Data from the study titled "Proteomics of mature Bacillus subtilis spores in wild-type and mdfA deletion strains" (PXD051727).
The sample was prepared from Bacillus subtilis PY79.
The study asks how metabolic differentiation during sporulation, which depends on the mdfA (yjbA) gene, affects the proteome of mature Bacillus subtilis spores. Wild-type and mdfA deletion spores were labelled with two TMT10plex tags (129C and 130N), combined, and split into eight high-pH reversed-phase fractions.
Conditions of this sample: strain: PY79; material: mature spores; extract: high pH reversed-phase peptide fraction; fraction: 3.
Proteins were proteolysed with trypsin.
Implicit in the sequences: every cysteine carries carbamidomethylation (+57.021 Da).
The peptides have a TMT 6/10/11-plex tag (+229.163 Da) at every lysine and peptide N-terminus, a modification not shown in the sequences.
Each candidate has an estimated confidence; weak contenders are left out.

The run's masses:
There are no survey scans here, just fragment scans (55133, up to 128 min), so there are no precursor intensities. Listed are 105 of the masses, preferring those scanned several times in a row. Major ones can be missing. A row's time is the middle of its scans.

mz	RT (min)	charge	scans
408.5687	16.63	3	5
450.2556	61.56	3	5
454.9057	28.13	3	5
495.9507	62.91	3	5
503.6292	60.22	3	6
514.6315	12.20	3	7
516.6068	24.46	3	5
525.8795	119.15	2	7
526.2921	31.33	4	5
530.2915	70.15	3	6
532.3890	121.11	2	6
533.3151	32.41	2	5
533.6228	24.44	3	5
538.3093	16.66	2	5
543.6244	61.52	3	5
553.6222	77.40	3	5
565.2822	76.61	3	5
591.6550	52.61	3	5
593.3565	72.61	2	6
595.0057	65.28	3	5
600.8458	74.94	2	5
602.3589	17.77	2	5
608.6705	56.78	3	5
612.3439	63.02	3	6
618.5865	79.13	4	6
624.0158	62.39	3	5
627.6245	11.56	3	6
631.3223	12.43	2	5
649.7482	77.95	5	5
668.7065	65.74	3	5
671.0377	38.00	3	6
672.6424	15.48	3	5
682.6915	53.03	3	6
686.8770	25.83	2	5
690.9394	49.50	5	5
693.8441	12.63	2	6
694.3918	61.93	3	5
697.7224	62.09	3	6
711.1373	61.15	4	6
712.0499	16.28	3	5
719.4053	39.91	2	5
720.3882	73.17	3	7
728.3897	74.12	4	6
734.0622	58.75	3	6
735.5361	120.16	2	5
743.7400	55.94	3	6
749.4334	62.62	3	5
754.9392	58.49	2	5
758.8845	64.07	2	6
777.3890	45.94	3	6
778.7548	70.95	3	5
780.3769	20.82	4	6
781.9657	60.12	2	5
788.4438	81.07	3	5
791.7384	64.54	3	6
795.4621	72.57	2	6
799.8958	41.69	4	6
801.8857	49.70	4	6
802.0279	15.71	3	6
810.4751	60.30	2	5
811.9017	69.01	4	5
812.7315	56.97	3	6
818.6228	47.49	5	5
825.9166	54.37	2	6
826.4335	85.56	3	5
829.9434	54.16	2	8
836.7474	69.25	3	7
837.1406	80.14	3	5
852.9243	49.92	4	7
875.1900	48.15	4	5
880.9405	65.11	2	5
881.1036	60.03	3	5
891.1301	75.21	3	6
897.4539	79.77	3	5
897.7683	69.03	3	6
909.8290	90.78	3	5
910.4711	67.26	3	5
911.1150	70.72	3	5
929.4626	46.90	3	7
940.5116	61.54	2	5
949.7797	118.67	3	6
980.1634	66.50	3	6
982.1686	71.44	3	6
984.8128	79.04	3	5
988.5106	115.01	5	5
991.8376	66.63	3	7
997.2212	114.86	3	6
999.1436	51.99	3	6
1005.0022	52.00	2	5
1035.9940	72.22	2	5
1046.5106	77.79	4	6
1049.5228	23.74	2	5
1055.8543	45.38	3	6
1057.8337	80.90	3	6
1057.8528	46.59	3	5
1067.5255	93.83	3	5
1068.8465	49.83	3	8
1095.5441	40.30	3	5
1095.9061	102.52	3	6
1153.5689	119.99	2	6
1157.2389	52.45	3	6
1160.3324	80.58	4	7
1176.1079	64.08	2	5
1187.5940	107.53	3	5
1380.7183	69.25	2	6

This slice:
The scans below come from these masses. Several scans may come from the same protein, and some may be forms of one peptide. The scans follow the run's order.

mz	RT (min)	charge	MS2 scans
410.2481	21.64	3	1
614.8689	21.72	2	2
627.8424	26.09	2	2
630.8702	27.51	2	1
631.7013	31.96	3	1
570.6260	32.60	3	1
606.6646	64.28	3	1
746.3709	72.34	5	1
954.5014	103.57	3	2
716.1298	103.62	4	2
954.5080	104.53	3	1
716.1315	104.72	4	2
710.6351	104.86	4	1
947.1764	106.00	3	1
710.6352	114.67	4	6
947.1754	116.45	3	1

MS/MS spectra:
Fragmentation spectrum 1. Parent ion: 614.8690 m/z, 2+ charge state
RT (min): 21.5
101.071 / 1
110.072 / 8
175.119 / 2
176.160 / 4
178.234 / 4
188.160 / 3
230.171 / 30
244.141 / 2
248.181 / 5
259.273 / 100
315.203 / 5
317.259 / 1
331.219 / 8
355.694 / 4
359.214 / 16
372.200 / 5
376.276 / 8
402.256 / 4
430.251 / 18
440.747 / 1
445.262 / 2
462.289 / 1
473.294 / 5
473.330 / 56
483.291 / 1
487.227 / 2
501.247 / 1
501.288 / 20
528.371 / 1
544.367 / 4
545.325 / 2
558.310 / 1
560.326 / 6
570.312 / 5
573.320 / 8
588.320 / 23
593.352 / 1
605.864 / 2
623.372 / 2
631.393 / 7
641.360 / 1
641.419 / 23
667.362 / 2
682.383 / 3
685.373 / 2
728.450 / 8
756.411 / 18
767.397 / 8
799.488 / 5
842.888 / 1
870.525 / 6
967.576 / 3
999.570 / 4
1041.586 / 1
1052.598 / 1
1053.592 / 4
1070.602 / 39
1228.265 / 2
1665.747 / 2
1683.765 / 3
Shortlist:
* EAASPAPK - confident
What each peak is: {"intact tag": 230.171, "a1": 331.219, "b1": 359.214, "y1": 376.276, "a2": 402.256, "b2": 430.251, "a3": 473.294, "y2": 473.330, "b3": 501.288, "y3": 544.367, "a4": 560.326, "b4-H2O": 570.312, "b4": 588.320, "precursor-H2O++": 605.864, "y4": 641.419, "b5-H2O": 667.362, "b5": 685.373, "y5": 728.450, "b6": 756.411, "y6": 799.488, "y7": 870.525}

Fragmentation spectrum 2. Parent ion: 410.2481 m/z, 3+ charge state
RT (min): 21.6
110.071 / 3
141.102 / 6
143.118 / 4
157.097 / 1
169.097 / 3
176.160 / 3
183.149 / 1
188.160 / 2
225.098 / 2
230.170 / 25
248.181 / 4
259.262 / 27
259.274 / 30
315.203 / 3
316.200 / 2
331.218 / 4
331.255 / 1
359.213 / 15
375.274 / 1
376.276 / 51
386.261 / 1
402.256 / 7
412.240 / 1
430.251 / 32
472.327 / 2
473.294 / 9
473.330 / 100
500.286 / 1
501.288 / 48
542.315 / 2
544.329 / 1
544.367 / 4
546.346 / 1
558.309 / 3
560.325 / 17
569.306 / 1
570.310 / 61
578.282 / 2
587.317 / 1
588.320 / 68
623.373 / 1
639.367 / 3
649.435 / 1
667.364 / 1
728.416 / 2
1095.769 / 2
Same neutral mass as scan 1, at another charge and at about the same time. The peaks in common include that scan's b1, b2, b3, b4, y1, y2 and y3.
Shortlist:
* EAASPAPK - confident
What each peak is: {"internal PA-CO": 141.102, "internal PA": 169.097, "intact tag": 230.170, "a1": 331.218, "b1": 359.213, "y1": 376.276, "a2": 402.256, "b2-H2O": 412.240, "b2": 430.251, "a3": 473.294, "y2": 473.330, "b3": 501.288, "y3": 544.367, "a4": 560.325, "b4-H2O": 570.310, "b4": 588.320, "b5-H2O": 667.364}

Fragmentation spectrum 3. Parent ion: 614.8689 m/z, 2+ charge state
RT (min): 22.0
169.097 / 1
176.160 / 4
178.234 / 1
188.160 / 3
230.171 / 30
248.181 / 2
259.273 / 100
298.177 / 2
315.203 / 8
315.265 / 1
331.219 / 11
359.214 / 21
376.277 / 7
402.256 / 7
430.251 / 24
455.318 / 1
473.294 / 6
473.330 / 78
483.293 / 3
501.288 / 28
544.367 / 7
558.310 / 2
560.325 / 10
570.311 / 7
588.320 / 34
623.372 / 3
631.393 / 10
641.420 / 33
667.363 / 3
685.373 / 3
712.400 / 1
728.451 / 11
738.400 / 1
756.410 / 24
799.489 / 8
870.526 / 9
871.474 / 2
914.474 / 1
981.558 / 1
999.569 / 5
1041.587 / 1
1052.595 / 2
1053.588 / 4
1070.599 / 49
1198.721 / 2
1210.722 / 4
Same precursor as scan 1. Recurring here: that scan's b6, y1, y2, y3, y4, y5, y6 and y7.
Shortlist:
* EAASPAPK - confident
What each peak is: {"internal PA": 169.097, "intact tag": 230.171, "a1": 331.219, "b1": 359.214, "y1": 376.277, "a2": 402.256, "b2": 430.251, "y2-H2O": 455.318, "a3": 473.294, "y2": 473.330, "b3": 501.288, "y3": 544.367, "a4": 560.325, "b4-H2O": 570.311, "b4": 588.320, "y4": 641.420, "b5-H2O": 667.363, "b5": 685.373, "y5": 728.451, "b6-H2O": 738.400, "b6": 756.410, "y6": 799.489, "y7": 870.526}

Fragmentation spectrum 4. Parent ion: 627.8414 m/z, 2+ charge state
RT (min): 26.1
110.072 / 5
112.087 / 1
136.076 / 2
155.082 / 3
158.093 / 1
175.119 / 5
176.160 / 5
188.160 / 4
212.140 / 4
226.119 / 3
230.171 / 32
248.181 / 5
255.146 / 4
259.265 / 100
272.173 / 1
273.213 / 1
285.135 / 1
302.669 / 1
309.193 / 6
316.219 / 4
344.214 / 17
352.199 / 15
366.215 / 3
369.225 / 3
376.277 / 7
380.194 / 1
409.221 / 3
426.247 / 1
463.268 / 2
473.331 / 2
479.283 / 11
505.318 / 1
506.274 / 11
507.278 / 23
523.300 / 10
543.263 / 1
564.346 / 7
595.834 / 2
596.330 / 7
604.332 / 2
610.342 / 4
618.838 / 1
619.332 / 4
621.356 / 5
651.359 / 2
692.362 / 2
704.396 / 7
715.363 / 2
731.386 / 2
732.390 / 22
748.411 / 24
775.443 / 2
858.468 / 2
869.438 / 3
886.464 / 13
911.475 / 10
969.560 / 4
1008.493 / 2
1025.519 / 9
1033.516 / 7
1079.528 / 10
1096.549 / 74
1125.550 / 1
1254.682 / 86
Shortlist:
* NYPQPGPPR - confident
What each peak is: {"R-NH3 immonium": 112.087, "Y immonium": 136.076, "y1-NH3": 158.093, "y1": 175.119, "intact tag": 230.171, "y2-NH3": 255.146, "y2": 272.173, "a1": 316.219, "b1": 344.214, "y3-NH3": 352.199, "y3": 369.225, "internal PQPG": 380.194, "y4-NH3": 409.221, "y4": 426.247, "a2": 479.283, "y5-NH3": 506.274, "b2": 507.278, "y5": 523.300, "b3": 604.332, "precursor-H2O++": 618.838, "precursor-NH3++": 619.332, "y6": 651.359, "a4": 704.396, "b4-NH3": 715.363, "y7-NH3": 731.386, "b4": 732.390, "y7": 748.411, "a6": 858.468, "b6-NH3": 869.438, "b6": 886.464, "y8": 911.475, "precursor": 1254.682}

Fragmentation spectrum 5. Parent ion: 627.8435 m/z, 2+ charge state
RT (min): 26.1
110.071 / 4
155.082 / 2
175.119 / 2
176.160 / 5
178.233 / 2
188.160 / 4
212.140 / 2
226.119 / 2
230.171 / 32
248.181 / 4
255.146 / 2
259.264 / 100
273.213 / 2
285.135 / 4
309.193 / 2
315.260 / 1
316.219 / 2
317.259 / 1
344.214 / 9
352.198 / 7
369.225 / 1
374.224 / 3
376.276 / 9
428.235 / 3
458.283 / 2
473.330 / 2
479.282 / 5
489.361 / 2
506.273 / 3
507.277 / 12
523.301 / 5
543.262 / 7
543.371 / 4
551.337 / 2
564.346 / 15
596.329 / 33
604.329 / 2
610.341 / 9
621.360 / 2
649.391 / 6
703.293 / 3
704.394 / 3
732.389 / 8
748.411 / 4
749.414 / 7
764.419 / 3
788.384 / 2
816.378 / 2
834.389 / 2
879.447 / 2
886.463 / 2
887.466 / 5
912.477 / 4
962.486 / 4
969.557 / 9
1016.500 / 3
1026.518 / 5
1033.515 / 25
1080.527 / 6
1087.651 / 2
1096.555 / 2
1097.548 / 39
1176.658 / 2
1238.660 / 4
The same precursor as scan 4 and at about the same time. The peaks in common include scan 4's b2, b3, b4, b6, y1, y3, y5 and y7.
Shortlist:
* NYPQPGPPR - leaning
What each peak is: {"y1": 175.119, "intact tag": 230.171, "y2-NH3": 255.146, "a1": 316.219, "b1": 344.214, "y3-NH3": 352.198, "y3": 369.225, "a2": 479.282, "y5-NH3": 506.273, "b2": 507.277, "y5": 523.301, "b3": 604.329, "a4": 704.394, "b4": 732.389, "y7": 748.411, "b6": 886.463}

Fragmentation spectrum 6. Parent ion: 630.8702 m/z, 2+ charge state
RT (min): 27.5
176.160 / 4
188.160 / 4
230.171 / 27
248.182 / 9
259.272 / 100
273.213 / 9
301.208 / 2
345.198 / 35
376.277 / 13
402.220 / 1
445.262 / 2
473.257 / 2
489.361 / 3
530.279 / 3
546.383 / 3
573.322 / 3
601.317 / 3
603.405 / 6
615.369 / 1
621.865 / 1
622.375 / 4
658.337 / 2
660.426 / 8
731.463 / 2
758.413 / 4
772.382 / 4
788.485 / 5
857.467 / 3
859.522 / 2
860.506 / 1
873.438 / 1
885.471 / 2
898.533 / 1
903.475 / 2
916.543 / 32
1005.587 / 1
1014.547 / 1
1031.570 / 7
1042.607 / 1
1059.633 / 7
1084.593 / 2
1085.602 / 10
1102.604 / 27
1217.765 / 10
Shortlist:
* N[Deamidated]GAGAGGGLK - confident
What each peak is: {"intact tag": 230.171, "b1": 345.198, "y1": 376.277, "b2": 402.220, "a3": 445.262, "b3": 473.257, "y2": 489.361, "b4": 530.279, "y3": 546.383, "a5": 573.322, "b5": 601.317, "y4": 603.405, "precursor-H2O++": 621.865, "b6": 658.337, "y5": 660.426, "y6": 731.463, "b8": 772.382, "y7": 788.485, "a9": 857.467, "y8": 859.522, "b9": 885.471, "y9": 916.543}

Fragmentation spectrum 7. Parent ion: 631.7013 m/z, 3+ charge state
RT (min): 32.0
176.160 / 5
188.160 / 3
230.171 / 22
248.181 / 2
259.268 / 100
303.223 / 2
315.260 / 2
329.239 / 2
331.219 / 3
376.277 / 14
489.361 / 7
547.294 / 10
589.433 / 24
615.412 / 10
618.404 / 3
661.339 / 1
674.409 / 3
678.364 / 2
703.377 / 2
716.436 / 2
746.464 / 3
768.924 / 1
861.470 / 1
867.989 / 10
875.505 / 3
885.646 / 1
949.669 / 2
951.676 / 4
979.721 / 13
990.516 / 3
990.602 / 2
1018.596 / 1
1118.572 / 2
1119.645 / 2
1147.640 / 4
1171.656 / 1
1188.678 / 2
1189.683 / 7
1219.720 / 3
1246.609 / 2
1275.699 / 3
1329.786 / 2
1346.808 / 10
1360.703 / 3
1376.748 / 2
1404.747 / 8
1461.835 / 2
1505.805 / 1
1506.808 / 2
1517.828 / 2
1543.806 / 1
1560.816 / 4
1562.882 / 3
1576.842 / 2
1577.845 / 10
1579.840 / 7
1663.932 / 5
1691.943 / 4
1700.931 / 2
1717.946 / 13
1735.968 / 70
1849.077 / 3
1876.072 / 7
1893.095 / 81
Shortlist:
* TTDNKEQELK - confident
What each peak is: {"intact tag": 230.171, "a1": 303.223, "b1": 331.219, "y1": 376.277, "y2": 489.361, "b3": 547.294, "y3": 618.404, "b4": 661.339, "y4": 746.464, "y5": 875.505, "a5": 990.602, "b5": 1018.596, "a6": 1119.645, "b6": 1147.640, "b7": 1275.699, "y7-NH3": 1329.786, "y7": 1346.808, "a8": 1376.748, "b8": 1404.747, "y8": 1461.835, "b9": 1517.828, "y9": 1562.882, "precursor": 1893.095}

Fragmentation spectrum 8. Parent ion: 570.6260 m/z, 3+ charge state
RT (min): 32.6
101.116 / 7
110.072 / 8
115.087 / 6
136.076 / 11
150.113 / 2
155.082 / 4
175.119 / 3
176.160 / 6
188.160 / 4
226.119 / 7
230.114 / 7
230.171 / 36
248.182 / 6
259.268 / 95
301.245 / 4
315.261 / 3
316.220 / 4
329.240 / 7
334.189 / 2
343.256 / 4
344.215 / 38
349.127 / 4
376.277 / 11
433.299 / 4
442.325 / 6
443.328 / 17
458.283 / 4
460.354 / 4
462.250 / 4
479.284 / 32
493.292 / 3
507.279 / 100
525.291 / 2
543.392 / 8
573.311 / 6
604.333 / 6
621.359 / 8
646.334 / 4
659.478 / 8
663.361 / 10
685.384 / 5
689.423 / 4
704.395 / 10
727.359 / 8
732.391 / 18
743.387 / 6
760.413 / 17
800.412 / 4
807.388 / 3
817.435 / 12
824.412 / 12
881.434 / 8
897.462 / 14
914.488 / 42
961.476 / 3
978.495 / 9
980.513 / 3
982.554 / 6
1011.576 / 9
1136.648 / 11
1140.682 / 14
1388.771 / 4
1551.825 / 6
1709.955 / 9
Against scan 4, the neutral mass is about 455.19 Da heavier. Recurring here: that scan's b1, b2, b3 and b4. Shifted by that mass: scan 4's y2 to 727.359 (y6 here), y3 to 824.412 (y7 here), y4 to 881.434 (y8 here), y5 to 978.495 (y9 here).
Shortlist:
* NYPQPGPPRPM[Oxidation]PN - confident
What each peak is: {"Y immonium": 136.076, "y2": 230.114, "intact tag": 230.171, "a1": 316.220, "b1": 344.215, "a2": 479.284, "b2": 507.279, "b3": 604.333, "y6-CH4SO": 663.361, "a4": 704.395, "y6": 727.359, "b4": 732.391, "y7-CH4SO": 760.413, "y7-NH3": 807.388, "y8-CH4SO": 817.435, "y7": 824.412, "y8": 881.434, "y9-CH4SO": 914.488, "y9": 978.495}

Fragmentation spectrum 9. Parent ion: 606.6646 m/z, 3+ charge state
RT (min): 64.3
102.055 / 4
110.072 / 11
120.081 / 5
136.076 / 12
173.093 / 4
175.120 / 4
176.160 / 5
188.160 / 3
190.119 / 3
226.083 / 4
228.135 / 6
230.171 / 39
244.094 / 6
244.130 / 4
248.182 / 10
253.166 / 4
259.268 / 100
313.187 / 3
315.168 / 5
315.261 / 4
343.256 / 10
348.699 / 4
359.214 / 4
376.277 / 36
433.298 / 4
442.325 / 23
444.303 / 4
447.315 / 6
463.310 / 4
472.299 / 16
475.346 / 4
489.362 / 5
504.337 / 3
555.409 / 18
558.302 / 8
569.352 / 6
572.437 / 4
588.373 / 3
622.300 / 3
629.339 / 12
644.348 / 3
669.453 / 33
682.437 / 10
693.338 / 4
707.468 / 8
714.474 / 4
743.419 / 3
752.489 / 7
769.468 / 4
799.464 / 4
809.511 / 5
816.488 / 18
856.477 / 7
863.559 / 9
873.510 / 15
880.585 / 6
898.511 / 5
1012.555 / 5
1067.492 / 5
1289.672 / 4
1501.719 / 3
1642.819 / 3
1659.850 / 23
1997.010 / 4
Shortlist:
* ELPISENLASVNM[Oxidation]R - fairly confident
What each peak is: {"E immonium": 102.055, "y1": 175.120, "intact tag": 230.171, "b1": 359.214, "a2": 444.303, "b2": 472.299, "y5-CH4SO": 558.302, "b3": 569.352, "y5": 622.300, "y6-CH4SO": 629.339, "b4": 682.437, "y6": 693.338, "b5": 769.468, "b6": 898.511, "b7": 1012.555}

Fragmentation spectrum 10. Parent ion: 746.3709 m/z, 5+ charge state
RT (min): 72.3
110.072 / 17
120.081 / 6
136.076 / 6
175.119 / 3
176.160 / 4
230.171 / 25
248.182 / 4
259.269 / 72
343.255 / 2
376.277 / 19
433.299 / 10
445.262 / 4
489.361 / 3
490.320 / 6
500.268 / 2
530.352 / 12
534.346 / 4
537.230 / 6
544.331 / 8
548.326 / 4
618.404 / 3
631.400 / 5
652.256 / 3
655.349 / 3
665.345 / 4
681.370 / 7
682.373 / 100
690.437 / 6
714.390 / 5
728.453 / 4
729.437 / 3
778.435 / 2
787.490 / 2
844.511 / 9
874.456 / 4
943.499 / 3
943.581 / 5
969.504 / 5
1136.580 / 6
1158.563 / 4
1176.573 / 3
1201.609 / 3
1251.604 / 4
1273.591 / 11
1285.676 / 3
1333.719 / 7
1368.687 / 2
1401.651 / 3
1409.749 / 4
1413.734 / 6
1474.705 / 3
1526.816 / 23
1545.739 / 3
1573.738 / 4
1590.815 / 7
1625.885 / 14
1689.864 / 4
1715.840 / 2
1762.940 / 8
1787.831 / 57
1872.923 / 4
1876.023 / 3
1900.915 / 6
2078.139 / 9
Shortlist: unidentified

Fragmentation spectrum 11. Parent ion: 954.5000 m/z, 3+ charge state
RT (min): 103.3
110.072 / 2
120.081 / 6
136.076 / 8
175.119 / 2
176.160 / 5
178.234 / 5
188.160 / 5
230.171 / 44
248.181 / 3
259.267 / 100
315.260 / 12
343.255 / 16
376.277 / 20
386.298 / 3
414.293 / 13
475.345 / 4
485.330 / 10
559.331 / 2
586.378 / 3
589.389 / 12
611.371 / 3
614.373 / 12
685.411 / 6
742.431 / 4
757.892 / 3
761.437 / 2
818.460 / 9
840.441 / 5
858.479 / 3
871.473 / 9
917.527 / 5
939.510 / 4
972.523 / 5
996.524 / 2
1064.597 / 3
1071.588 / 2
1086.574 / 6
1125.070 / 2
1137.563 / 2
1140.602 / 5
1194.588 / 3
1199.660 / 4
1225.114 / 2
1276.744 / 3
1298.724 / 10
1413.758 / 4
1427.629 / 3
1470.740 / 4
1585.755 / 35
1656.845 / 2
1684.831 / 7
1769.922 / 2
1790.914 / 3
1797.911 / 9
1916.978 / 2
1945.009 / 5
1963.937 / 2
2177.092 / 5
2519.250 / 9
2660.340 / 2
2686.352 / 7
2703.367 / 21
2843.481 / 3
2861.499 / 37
Shortlist:
* LAAEAGETVTFEDVLFVGGDNVK, carrying a sodium ion in place of a proton (+21.982 Da) at an undetermined site - fairly confident
What each peak is: {"F immonium": 120.081, "intact tag": 230.171, "a1": 315.260, "b1": 343.255, "y1": 376.277, "a2": 386.298, "b2": 414.293, "y2": 475.345, "b3": 485.330, "a4": 586.378, "y3": 589.389, "b4": 614.373, "b5": 685.411, "b6": 742.431, "y5": 761.437, "y6": 818.460, "b7": 871.473, "y7": 917.527, "b8": 972.523, "y8": 1064.597, "b9": 1071.588, "y10": 1276.744, "y11": 1413.758, "b13": 1585.755, "b14": 1684.831, "a15": 1769.922, "y14": 1790.914, "b15": 1797.911, "y18": 2177.092, "y22": 2519.250, "precursor": 2861.499}

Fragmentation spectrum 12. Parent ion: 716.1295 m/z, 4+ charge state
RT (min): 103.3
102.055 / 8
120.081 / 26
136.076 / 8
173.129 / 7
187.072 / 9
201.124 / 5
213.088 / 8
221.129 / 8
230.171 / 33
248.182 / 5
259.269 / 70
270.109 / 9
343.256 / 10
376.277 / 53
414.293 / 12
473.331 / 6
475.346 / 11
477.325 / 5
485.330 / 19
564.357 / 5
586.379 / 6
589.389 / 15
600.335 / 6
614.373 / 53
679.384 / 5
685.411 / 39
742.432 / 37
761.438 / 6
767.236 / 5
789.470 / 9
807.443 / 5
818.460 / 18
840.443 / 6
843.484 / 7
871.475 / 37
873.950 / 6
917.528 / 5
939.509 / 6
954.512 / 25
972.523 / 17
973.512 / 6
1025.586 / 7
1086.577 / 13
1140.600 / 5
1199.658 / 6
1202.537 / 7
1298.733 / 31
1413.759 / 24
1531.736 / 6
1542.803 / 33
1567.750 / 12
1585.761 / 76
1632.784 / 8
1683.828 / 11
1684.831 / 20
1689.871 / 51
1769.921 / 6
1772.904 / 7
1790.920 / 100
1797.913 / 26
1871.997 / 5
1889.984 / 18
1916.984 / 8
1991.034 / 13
Shortlist: unknown

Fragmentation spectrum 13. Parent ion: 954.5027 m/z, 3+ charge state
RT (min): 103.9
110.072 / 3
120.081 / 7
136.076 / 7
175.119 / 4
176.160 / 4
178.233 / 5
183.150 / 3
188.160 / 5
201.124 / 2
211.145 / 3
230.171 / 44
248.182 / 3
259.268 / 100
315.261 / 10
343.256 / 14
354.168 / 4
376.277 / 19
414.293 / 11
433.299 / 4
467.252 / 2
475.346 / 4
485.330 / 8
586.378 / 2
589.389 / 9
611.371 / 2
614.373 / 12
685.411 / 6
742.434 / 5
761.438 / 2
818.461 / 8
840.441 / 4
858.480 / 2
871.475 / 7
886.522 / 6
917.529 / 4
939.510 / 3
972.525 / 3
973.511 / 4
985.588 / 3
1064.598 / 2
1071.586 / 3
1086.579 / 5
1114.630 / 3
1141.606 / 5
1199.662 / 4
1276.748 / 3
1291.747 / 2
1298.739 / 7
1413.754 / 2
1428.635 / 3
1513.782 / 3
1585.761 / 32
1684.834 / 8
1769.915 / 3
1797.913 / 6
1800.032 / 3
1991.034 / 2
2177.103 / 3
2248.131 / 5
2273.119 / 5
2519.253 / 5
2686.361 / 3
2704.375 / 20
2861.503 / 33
The same precursor as scan 11. A modification may sit on another residue here, which would move the fragments between the two sites. The peaks in common include scan 11's y3, y5, y6, y7, y8, y10, y18 and y22.
Shortlist:
* LAAEAGETVTFEDVLFVGGDNVK and a sodium ion in place of a proton (+21.982 Da), position not fixed by the fragments - fairly confident
What each peak is: {"F immonium": 120.081, "intact tag": 230.171, "a1": 315.261, "b1": 343.256, "y1": 376.277, "b2": 414.293, "y2": 475.346, "b3": 485.330, "a4": 586.378, "y3": 589.389, "b4": 614.373, "b5": 685.411, "b6": 742.434, "y5": 761.438, "y6": 818.461, "b7": 871.475, "y7": 917.529, "b8": 972.525, "y8": 1064.598, "b9": 1071.586, "y10": 1276.748, "b13": 1585.761, "b14": 1684.834, "a15": 1769.915, "b15": 1797.913, "y16": 1991.034, "y18": 2177.103, "y19": 2248.131, "b20": 2273.119, "y22": 2519.253, "precursor": 2861.503}

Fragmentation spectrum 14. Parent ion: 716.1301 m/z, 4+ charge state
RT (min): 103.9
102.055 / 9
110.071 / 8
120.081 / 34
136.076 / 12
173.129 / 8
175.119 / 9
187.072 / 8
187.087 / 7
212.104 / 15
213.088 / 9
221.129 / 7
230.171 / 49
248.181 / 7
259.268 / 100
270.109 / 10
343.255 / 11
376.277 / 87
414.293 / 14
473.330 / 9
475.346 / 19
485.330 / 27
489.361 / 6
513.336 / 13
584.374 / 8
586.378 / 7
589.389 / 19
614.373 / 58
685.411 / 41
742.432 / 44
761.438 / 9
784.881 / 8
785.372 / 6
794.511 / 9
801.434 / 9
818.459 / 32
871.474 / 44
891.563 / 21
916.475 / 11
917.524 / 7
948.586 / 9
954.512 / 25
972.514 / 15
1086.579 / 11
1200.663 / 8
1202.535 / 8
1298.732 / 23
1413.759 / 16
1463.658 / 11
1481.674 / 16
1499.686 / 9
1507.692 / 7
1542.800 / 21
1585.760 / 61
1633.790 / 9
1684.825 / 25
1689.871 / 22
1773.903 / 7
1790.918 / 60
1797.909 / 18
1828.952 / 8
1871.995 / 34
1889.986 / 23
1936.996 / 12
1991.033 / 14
Same neutral mass as scan 13, in a different charge state and at about the same time. A modification may sit on another residue here, which would move the fragments between the two sites. Shared peaks include that scan's b15, y1, y2, y3, y5, y6, y7 and y16.
Shortlist:
* LAAEAGETVTFEDVLFVGGDNVK with a sodium ion in place of a proton (+21.982 Da) (unlocalised) - fairly confident
What each peak is: {"E immonium": 102.055, "F immonium": 120.081, "internal GE": 187.072, "intact tag": 230.171, "b1": 343.255, "y1": 376.277, "b2": 414.293, "y2": 475.346, "b3": 485.330, "a4": 586.378, "y3": 589.389, "b4": 614.373, "b5": 685.411, "b6": 742.432, "y5": 761.438, "y6-NH3": 801.434, "y6": 818.459, "b7": 871.474, "y7": 917.524, "b8-H2O": 954.512, "b8": 972.514, "y11": 1413.759, "y12": 1542.800, "b13": 1585.760, "b14": 1684.825, "y13": 1689.871, "y14-NH3": 1773.903, "y14": 1790.918, "b15": 1797.909, "y15": 1889.986, "y16": 1991.033}

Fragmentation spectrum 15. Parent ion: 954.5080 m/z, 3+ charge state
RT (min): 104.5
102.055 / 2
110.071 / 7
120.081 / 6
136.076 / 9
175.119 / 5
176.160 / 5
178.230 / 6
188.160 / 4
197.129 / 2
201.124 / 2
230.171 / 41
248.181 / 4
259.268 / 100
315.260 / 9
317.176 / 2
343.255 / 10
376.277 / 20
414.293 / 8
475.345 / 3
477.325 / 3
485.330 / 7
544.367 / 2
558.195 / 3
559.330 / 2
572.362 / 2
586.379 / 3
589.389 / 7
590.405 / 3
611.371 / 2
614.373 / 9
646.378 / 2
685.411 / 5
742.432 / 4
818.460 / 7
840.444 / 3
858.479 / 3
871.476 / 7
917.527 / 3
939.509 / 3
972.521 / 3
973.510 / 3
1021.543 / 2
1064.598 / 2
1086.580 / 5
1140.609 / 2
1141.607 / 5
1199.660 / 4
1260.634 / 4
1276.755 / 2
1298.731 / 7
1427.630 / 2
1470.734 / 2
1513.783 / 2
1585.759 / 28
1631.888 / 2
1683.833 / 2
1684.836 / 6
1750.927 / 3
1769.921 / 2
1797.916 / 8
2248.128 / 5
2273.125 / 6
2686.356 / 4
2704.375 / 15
Same neutral mass as scan 14, in a different charge state. A modification may sit on another residue here, which would move the fragments between the two sites. Shared peaks include scan 14's b13, b14, b15, y1, y2, y3, y6 and y7.
Shortlist:
* LAAEAGETVTFEDVLFVGGDNVK and a sodium ion in place of a proton (+21.982 Da), position not fixed by the fragments - fairly confident
What each peak is: {"E immonium": 102.055, "F immonium": 120.081, "intact tag": 230.171, "a1": 315.260, "b1": 343.255, "y1": 376.277, "b2": 414.293, "y2": 475.345, "b3": 485.330, "y3-NH3": 572.362, "a4": 586.379, "y3": 589.389, "b4": 614.373, "b5": 685.411, "b6": 742.432, "y6": 818.460, "b7": 871.476, "y7": 917.527, "b8": 972.521, "y8": 1064.598, "y10": 1276.755, "b12": 1470.734, "b13": 1585.759, "b14": 1684.836, "a15": 1769.921, "b15": 1797.916, "y19": 2248.128, "b20": 2273.125}

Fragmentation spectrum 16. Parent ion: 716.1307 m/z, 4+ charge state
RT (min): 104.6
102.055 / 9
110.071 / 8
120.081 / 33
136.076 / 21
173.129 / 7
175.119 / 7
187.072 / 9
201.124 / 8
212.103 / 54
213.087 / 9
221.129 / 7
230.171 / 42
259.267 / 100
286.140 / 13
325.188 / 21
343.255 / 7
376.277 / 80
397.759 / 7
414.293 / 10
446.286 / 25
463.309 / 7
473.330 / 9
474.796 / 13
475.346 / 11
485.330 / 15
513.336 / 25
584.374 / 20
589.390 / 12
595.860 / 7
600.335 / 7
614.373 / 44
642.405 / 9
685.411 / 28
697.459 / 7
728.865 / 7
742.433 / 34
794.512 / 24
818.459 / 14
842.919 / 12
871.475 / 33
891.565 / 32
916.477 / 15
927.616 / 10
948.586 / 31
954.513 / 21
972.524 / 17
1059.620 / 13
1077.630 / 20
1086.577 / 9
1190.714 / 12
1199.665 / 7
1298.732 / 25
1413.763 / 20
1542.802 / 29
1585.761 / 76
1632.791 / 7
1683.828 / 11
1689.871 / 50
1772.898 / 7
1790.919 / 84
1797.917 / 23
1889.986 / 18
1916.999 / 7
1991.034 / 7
Same precursor as scan 14. A modification may sit on another residue here, which would move the fragments between the two sites. The peaks in common include that scan's y2, y3, y11, y12, y13, y14, y15 and y16.
Shortlist:
* LAAEAGETVTFEDVLFVGGDNVK, carrying a sodium ion in place of a proton (+21.982 Da) at an undetermined site - fairly confident
What each peak is: {"E immonium": 102.055, "F immonium": 120.081, "internal TV-CO": 173.129, "internal GE": 187.072, "internal TV": 201.124, "intact tag": 230.171, "b1": 343.255, "y1": 376.277, "b2": 414.293, "y2": 475.346, "b3": 485.330, "y3": 589.390, "y9++": 600.335, "b4": 614.373, "b5": 685.411, "b6": 742.433, "b7": 871.475, "b8-H2O": 954.513, "b8": 972.524, "y8": 1086.577, "y9": 1199.665, "y10": 1298.732, "y11": 1413.763, "y12": 1542.802, "y13": 1689.871, "y14-H2O": 1772.898, "y14": 1790.919, "y15": 1889.986, "y16": 1991.034}

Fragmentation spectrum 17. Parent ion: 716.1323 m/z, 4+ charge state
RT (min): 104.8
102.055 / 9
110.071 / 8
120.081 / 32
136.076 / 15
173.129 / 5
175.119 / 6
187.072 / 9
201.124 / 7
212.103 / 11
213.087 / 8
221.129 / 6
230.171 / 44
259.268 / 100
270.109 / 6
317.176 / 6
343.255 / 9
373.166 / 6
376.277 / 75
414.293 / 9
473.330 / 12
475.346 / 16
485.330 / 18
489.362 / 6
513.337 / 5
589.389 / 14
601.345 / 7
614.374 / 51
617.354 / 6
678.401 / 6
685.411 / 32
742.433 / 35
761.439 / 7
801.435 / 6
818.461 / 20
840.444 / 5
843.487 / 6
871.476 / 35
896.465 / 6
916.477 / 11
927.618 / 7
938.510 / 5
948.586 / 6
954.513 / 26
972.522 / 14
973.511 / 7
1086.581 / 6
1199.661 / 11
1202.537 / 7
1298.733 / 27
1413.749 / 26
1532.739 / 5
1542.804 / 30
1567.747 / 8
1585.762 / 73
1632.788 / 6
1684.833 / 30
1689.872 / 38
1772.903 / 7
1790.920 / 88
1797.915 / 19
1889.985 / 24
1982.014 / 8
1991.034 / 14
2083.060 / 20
Same neutral mass as scan 15, at another charge and at about the same time. A modification may sit on another residue here, which would move the fragments between the two sites. Shared peaks include that scan's b4, b5, b6, b7, b8, y1, y2 and y3.
Shortlist:
* LAAEAGETVTFEDVLFVGGDNVK + a sodium ion in place of a proton (+21.982 Da) (site open) - fairly confident
What each peak is: {"E immonium": 102.055, "F immonium": 120.081, "internal TV-CO": 173.129, "internal GE": 187.072, "internal TV": 201.124, "intact tag": 230.171, "b1": 343.255, "y1": 376.277, "b2": 414.293, "y2": 475.346, "b3": 485.330, "y3": 589.389, "b4": 614.374, "b5": 685.411, "b6": 742.433, "y6": 840.444, "b7": 871.476, "b8-H2O": 954.513, "b8": 972.522, "y8": 1086.581, "y9": 1199.661, "y10": 1298.733, "y11": 1413.749, "y12": 1542.804, "y13": 1689.872, "y14-H2O": 1772.903, "y14": 1790.920, "y15": 1889.985, "y16": 1991.034}

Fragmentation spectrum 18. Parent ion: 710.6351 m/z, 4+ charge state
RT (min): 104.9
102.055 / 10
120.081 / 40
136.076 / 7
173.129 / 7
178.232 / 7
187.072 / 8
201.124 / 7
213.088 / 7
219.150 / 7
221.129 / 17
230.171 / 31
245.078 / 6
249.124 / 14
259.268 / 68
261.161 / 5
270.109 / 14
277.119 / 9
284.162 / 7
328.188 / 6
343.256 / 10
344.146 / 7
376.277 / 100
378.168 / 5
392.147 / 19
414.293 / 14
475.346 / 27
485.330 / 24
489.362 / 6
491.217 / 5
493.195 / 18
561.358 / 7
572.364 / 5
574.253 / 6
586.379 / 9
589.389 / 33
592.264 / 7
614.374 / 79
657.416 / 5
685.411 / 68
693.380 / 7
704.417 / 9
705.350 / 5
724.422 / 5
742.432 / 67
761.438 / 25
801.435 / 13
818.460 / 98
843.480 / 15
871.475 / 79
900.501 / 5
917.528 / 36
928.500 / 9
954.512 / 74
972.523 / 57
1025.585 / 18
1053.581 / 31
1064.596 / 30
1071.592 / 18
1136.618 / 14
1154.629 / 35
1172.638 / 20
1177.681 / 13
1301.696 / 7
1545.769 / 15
Compared with scan 11, the neutral mass is about 21.97 Da lighter. The peaks in common include that scan's b9, y1, y2, y3, y5, y6, y7 and y8.
Shortlist:
* LAAEAGETVTFEDVLFVGGDNVK - confident
What each peak is: {"E immonium": 102.055, "F immonium": 120.081, "internal TV-CO": 173.129, "internal GE": 187.072, "internal TV": 201.124, "internal TF-CO": 221.129, "intact tag": 230.171, "internal ED": 245.078, "internal TF": 249.124, "internal LF": 261.161, "internal FE": 277.119, "internal DVL": 328.188, "b1": 343.256, "internal EDV": 344.146, "y1": 376.277, "internal TFE": 378.168, "internal FED": 392.147, "b2": 414.293, "y2": 475.346, "b3": 485.330, "internal FEDV": 491.217, "internal TFED": 493.195, "y3-NH3": 572.364, "a4": 586.379, "y3": 589.389, "b4": 614.374, "a5": 657.416, "b5": 685.411, "y4": 704.417, "b6-H2O": 724.422, "b6": 742.432, "y5": 761.438, "y6-NH3": 801.435, "y6": 818.460, "a7": 843.480, "b7": 871.475, "y7-NH3": 900.501, "y7": 917.528, "b8-H2O": 954.512, "b8": 972.523, "b9-H2O": 1053.581, "y8": 1064.596, "b9": 1071.592, "b10-H2O": 1154.629, "b10": 1172.638, "y9": 1177.681, "b11-H2O": 1301.696, "b13-H2O": 1545.769}

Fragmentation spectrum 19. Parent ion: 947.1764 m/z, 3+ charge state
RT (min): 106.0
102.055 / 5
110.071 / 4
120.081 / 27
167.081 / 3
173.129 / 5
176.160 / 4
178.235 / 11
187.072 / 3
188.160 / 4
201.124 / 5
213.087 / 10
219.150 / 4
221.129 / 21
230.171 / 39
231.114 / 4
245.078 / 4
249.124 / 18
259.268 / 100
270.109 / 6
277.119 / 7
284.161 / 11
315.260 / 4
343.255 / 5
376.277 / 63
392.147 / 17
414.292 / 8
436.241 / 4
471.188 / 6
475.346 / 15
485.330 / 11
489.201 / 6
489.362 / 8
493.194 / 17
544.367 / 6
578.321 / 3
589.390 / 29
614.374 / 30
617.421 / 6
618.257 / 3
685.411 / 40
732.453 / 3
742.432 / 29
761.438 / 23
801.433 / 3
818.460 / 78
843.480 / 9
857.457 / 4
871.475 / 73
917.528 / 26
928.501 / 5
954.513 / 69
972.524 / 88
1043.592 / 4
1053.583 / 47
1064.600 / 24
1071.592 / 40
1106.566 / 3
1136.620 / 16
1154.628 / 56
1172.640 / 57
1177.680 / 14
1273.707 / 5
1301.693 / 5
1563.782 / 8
Same neutral mass as scan 18, in a different charge state. The peaks in common include scan 18's y1, y2, y3, y5, y6, y7, y8 and y9.
Shortlist:
* LAAEAGETVTFEDVLFVGGDNVK - confident
What each peak is: {"E immonium": 102.055, "F immonium": 120.081, "internal TV-CO": 173.129, "internal GE": 187.072, "internal TV": 201.124, "internal TF-CO": 221.129, "intact tag": 230.171, "internal TF-H2O": 231.114, "internal ED": 245.078, "internal TF": 249.124, "internal FE": 277.119, "a1": 315.260, "b1": 343.255, "y1": 376.277, "internal FED": 392.147, "b2": 414.292, "y2": 475.346, "b3": 485.330, "internal TFED": 493.194, "y3": 589.390, "b4": 614.374, "b5": 685.411, "b6": 742.432, "y5": 761.438, "y6-NH3": 801.433, "y6": 818.460, "a7": 843.480, "b7": 871.475, "y7": 917.528, "b8-H2O": 954.513, "b8": 972.524, "a9": 1043.592, "b9-H2O": 1053.583, "y8": 1064.600, "b9": 1071.592, "b10-H2O": 1154.628, "b10": 1172.640, "y9": 1177.680, "b11-H2O": 1301.693, "b13": 1563.782}

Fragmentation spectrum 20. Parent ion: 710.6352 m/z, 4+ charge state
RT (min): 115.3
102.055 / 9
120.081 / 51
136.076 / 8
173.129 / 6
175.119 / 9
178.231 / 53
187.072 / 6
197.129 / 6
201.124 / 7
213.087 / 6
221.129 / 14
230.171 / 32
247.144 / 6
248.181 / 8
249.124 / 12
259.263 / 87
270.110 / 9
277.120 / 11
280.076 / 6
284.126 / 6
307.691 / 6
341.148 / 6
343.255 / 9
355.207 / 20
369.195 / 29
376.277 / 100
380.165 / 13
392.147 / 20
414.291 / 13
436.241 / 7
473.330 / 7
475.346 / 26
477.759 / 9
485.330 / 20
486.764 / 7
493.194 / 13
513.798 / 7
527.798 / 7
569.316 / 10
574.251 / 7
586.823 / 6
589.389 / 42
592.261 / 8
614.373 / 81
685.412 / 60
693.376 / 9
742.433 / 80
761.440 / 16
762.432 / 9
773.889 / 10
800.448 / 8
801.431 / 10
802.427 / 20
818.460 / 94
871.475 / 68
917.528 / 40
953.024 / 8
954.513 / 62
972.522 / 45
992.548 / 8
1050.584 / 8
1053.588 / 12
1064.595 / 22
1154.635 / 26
Same precursor as scan 18, but 10 min later. Shared peaks include scan 18's b8, y1, y2, y3, y5, y6, y7 and y8.
Shortlist:
* LAAEAGETVTFEDVLFVGGDNVK - confident
What each peak is: {"E immonium": 102.055, "F immonium": 120.081, "internal TV-CO": 173.129, "internal GE": 187.072, "internal TV": 201.124, "internal TF-CO": 221.129, "intact tag": 230.171, "internal FV": 247.144, "internal TF": 249.124, "internal FE": 277.120, "b1": 343.255, "y1": 376.277, "internal FED": 392.147, "b2": 414.291, "y2": 475.346, "b3": 485.330, "internal TFED": 493.194, "y3": 589.389, "b4": 614.373, "b5": 685.412, "b6": 742.433, "y5": 761.440, "y6-H2O": 800.448, "y6-NH3": 801.431, "y6": 818.460, "b7": 871.475, "y7": 917.528, "b8-H2O": 954.513, "b8": 972.522, "b9-H2O": 1053.588, "y8": 1064.595, "b10-H2O": 1154.635}

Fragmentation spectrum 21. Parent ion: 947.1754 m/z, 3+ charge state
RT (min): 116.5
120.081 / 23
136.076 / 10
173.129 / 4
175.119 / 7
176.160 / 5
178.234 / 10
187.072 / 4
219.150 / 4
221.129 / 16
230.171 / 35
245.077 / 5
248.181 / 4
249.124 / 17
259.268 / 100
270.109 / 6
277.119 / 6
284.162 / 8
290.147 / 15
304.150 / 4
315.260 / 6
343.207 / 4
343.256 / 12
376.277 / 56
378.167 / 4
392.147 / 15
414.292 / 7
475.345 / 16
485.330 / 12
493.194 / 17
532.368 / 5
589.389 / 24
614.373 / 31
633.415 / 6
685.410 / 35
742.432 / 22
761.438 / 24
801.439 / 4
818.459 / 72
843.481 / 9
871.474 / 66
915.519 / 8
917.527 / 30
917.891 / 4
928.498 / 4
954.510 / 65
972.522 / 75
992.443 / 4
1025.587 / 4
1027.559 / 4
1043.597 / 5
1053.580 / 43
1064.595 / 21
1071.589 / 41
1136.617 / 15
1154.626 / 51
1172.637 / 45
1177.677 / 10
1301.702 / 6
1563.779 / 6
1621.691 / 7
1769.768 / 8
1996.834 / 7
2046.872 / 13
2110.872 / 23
The same precursor as scan 19, but 10 min later. The peaks in common include that scan's y1, y2, y3, y5, y6, y7, y8 and y9.
Shortlist:
* LAAEAGETVTFEDVLFVGGDNVK - confident
What each peak is: {"F immonium": 120.081, "internal GE": 187.072, "internal TF-CO": 221.129, "intact tag": 230.171, "internal ED": 245.077, "internal TF": 249.124, "internal FE": 277.119, "a1": 315.260, "b1": 343.256, "y1": 376.277, "internal TFE": 378.167, "internal FED": 392.147, "b2": 414.292, "y2": 475.345, "b3": 485.330, "internal TFED": 493.194, "y3": 589.389, "b4": 614.373, "b5": 685.410, "b6": 742.432, "y5": 761.438, "y6-NH3": 801.439, "y6": 818.459, "a7": 843.481, "b7": 871.474, "y7": 917.527, "b8-H2O": 954.510, "b8": 972.522, "a9": 1043.597, "b9-H2O": 1053.580, "y8": 1064.595, "b9": 1071.589, "b10-H2O": 1154.626, "b10": 1172.637, "y9": 1177.677, "b11-H2O": 1301.702, "b13": 1563.779}

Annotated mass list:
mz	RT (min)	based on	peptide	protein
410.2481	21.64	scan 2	EAASPAPK	yqfQ
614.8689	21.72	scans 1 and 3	EAASPAPK	yqfQ
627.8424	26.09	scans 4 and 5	NYPQPGPPR	yqfQ
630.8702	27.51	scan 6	N[Deamidated]GAGAGGGLK	yqfQ
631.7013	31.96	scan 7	TTDNKEQELK	yqfQ
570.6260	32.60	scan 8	NYPQPGPPRPM[Oxidation]PN	yqfQ
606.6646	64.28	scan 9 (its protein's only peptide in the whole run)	ELPISENLASVNM[Oxidation]R	Oxalate decarboxylase OxdD (A0A0D1KBF4) (rests on one peptide)
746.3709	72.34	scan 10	not assigned	-
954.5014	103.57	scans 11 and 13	LAAEAGETVTFEDVLFVGGDNVK with a sodium ion in place of a proton (+21.982 Da) (unlocalised)	rplU
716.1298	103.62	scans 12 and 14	LAAEAGETVTFEDVLFVGGDNVK with a sodium ion in place of a proton (+21.982 Da) (unlocalised)	rplU
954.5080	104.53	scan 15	LAAEAGETVTFEDVLFVGGDNVK + a sodium ion in place of a proton (+21.982 Da) (site open)	rplU
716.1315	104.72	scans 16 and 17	LAAEAGETVTFEDVLFVGGDNVK with a sodium ion in place of a proton (+21.982 Da) (unlocalised)	rplU
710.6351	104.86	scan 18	LAAEAGETVTFEDVLFVGGDNVK	rplU
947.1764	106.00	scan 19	LAAEAGETVTFEDVLFVGGDNVK	rplU
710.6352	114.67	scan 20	LAAEAGETVTFEDVLFVGGDNVK	rplU
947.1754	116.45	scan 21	LAAEAGETVTFEDVLFVGGDNVK	rplU

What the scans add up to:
- Scans 1, 2, 3, 4, 6, 7 and 8: 5 peptides of Uncharacterized protein YqfQ (yqfQ, P54474). These scans cover residues 10-22, 61-70, 211-220 and 228-235 of its 247 residues. Scan 5 may belong here too.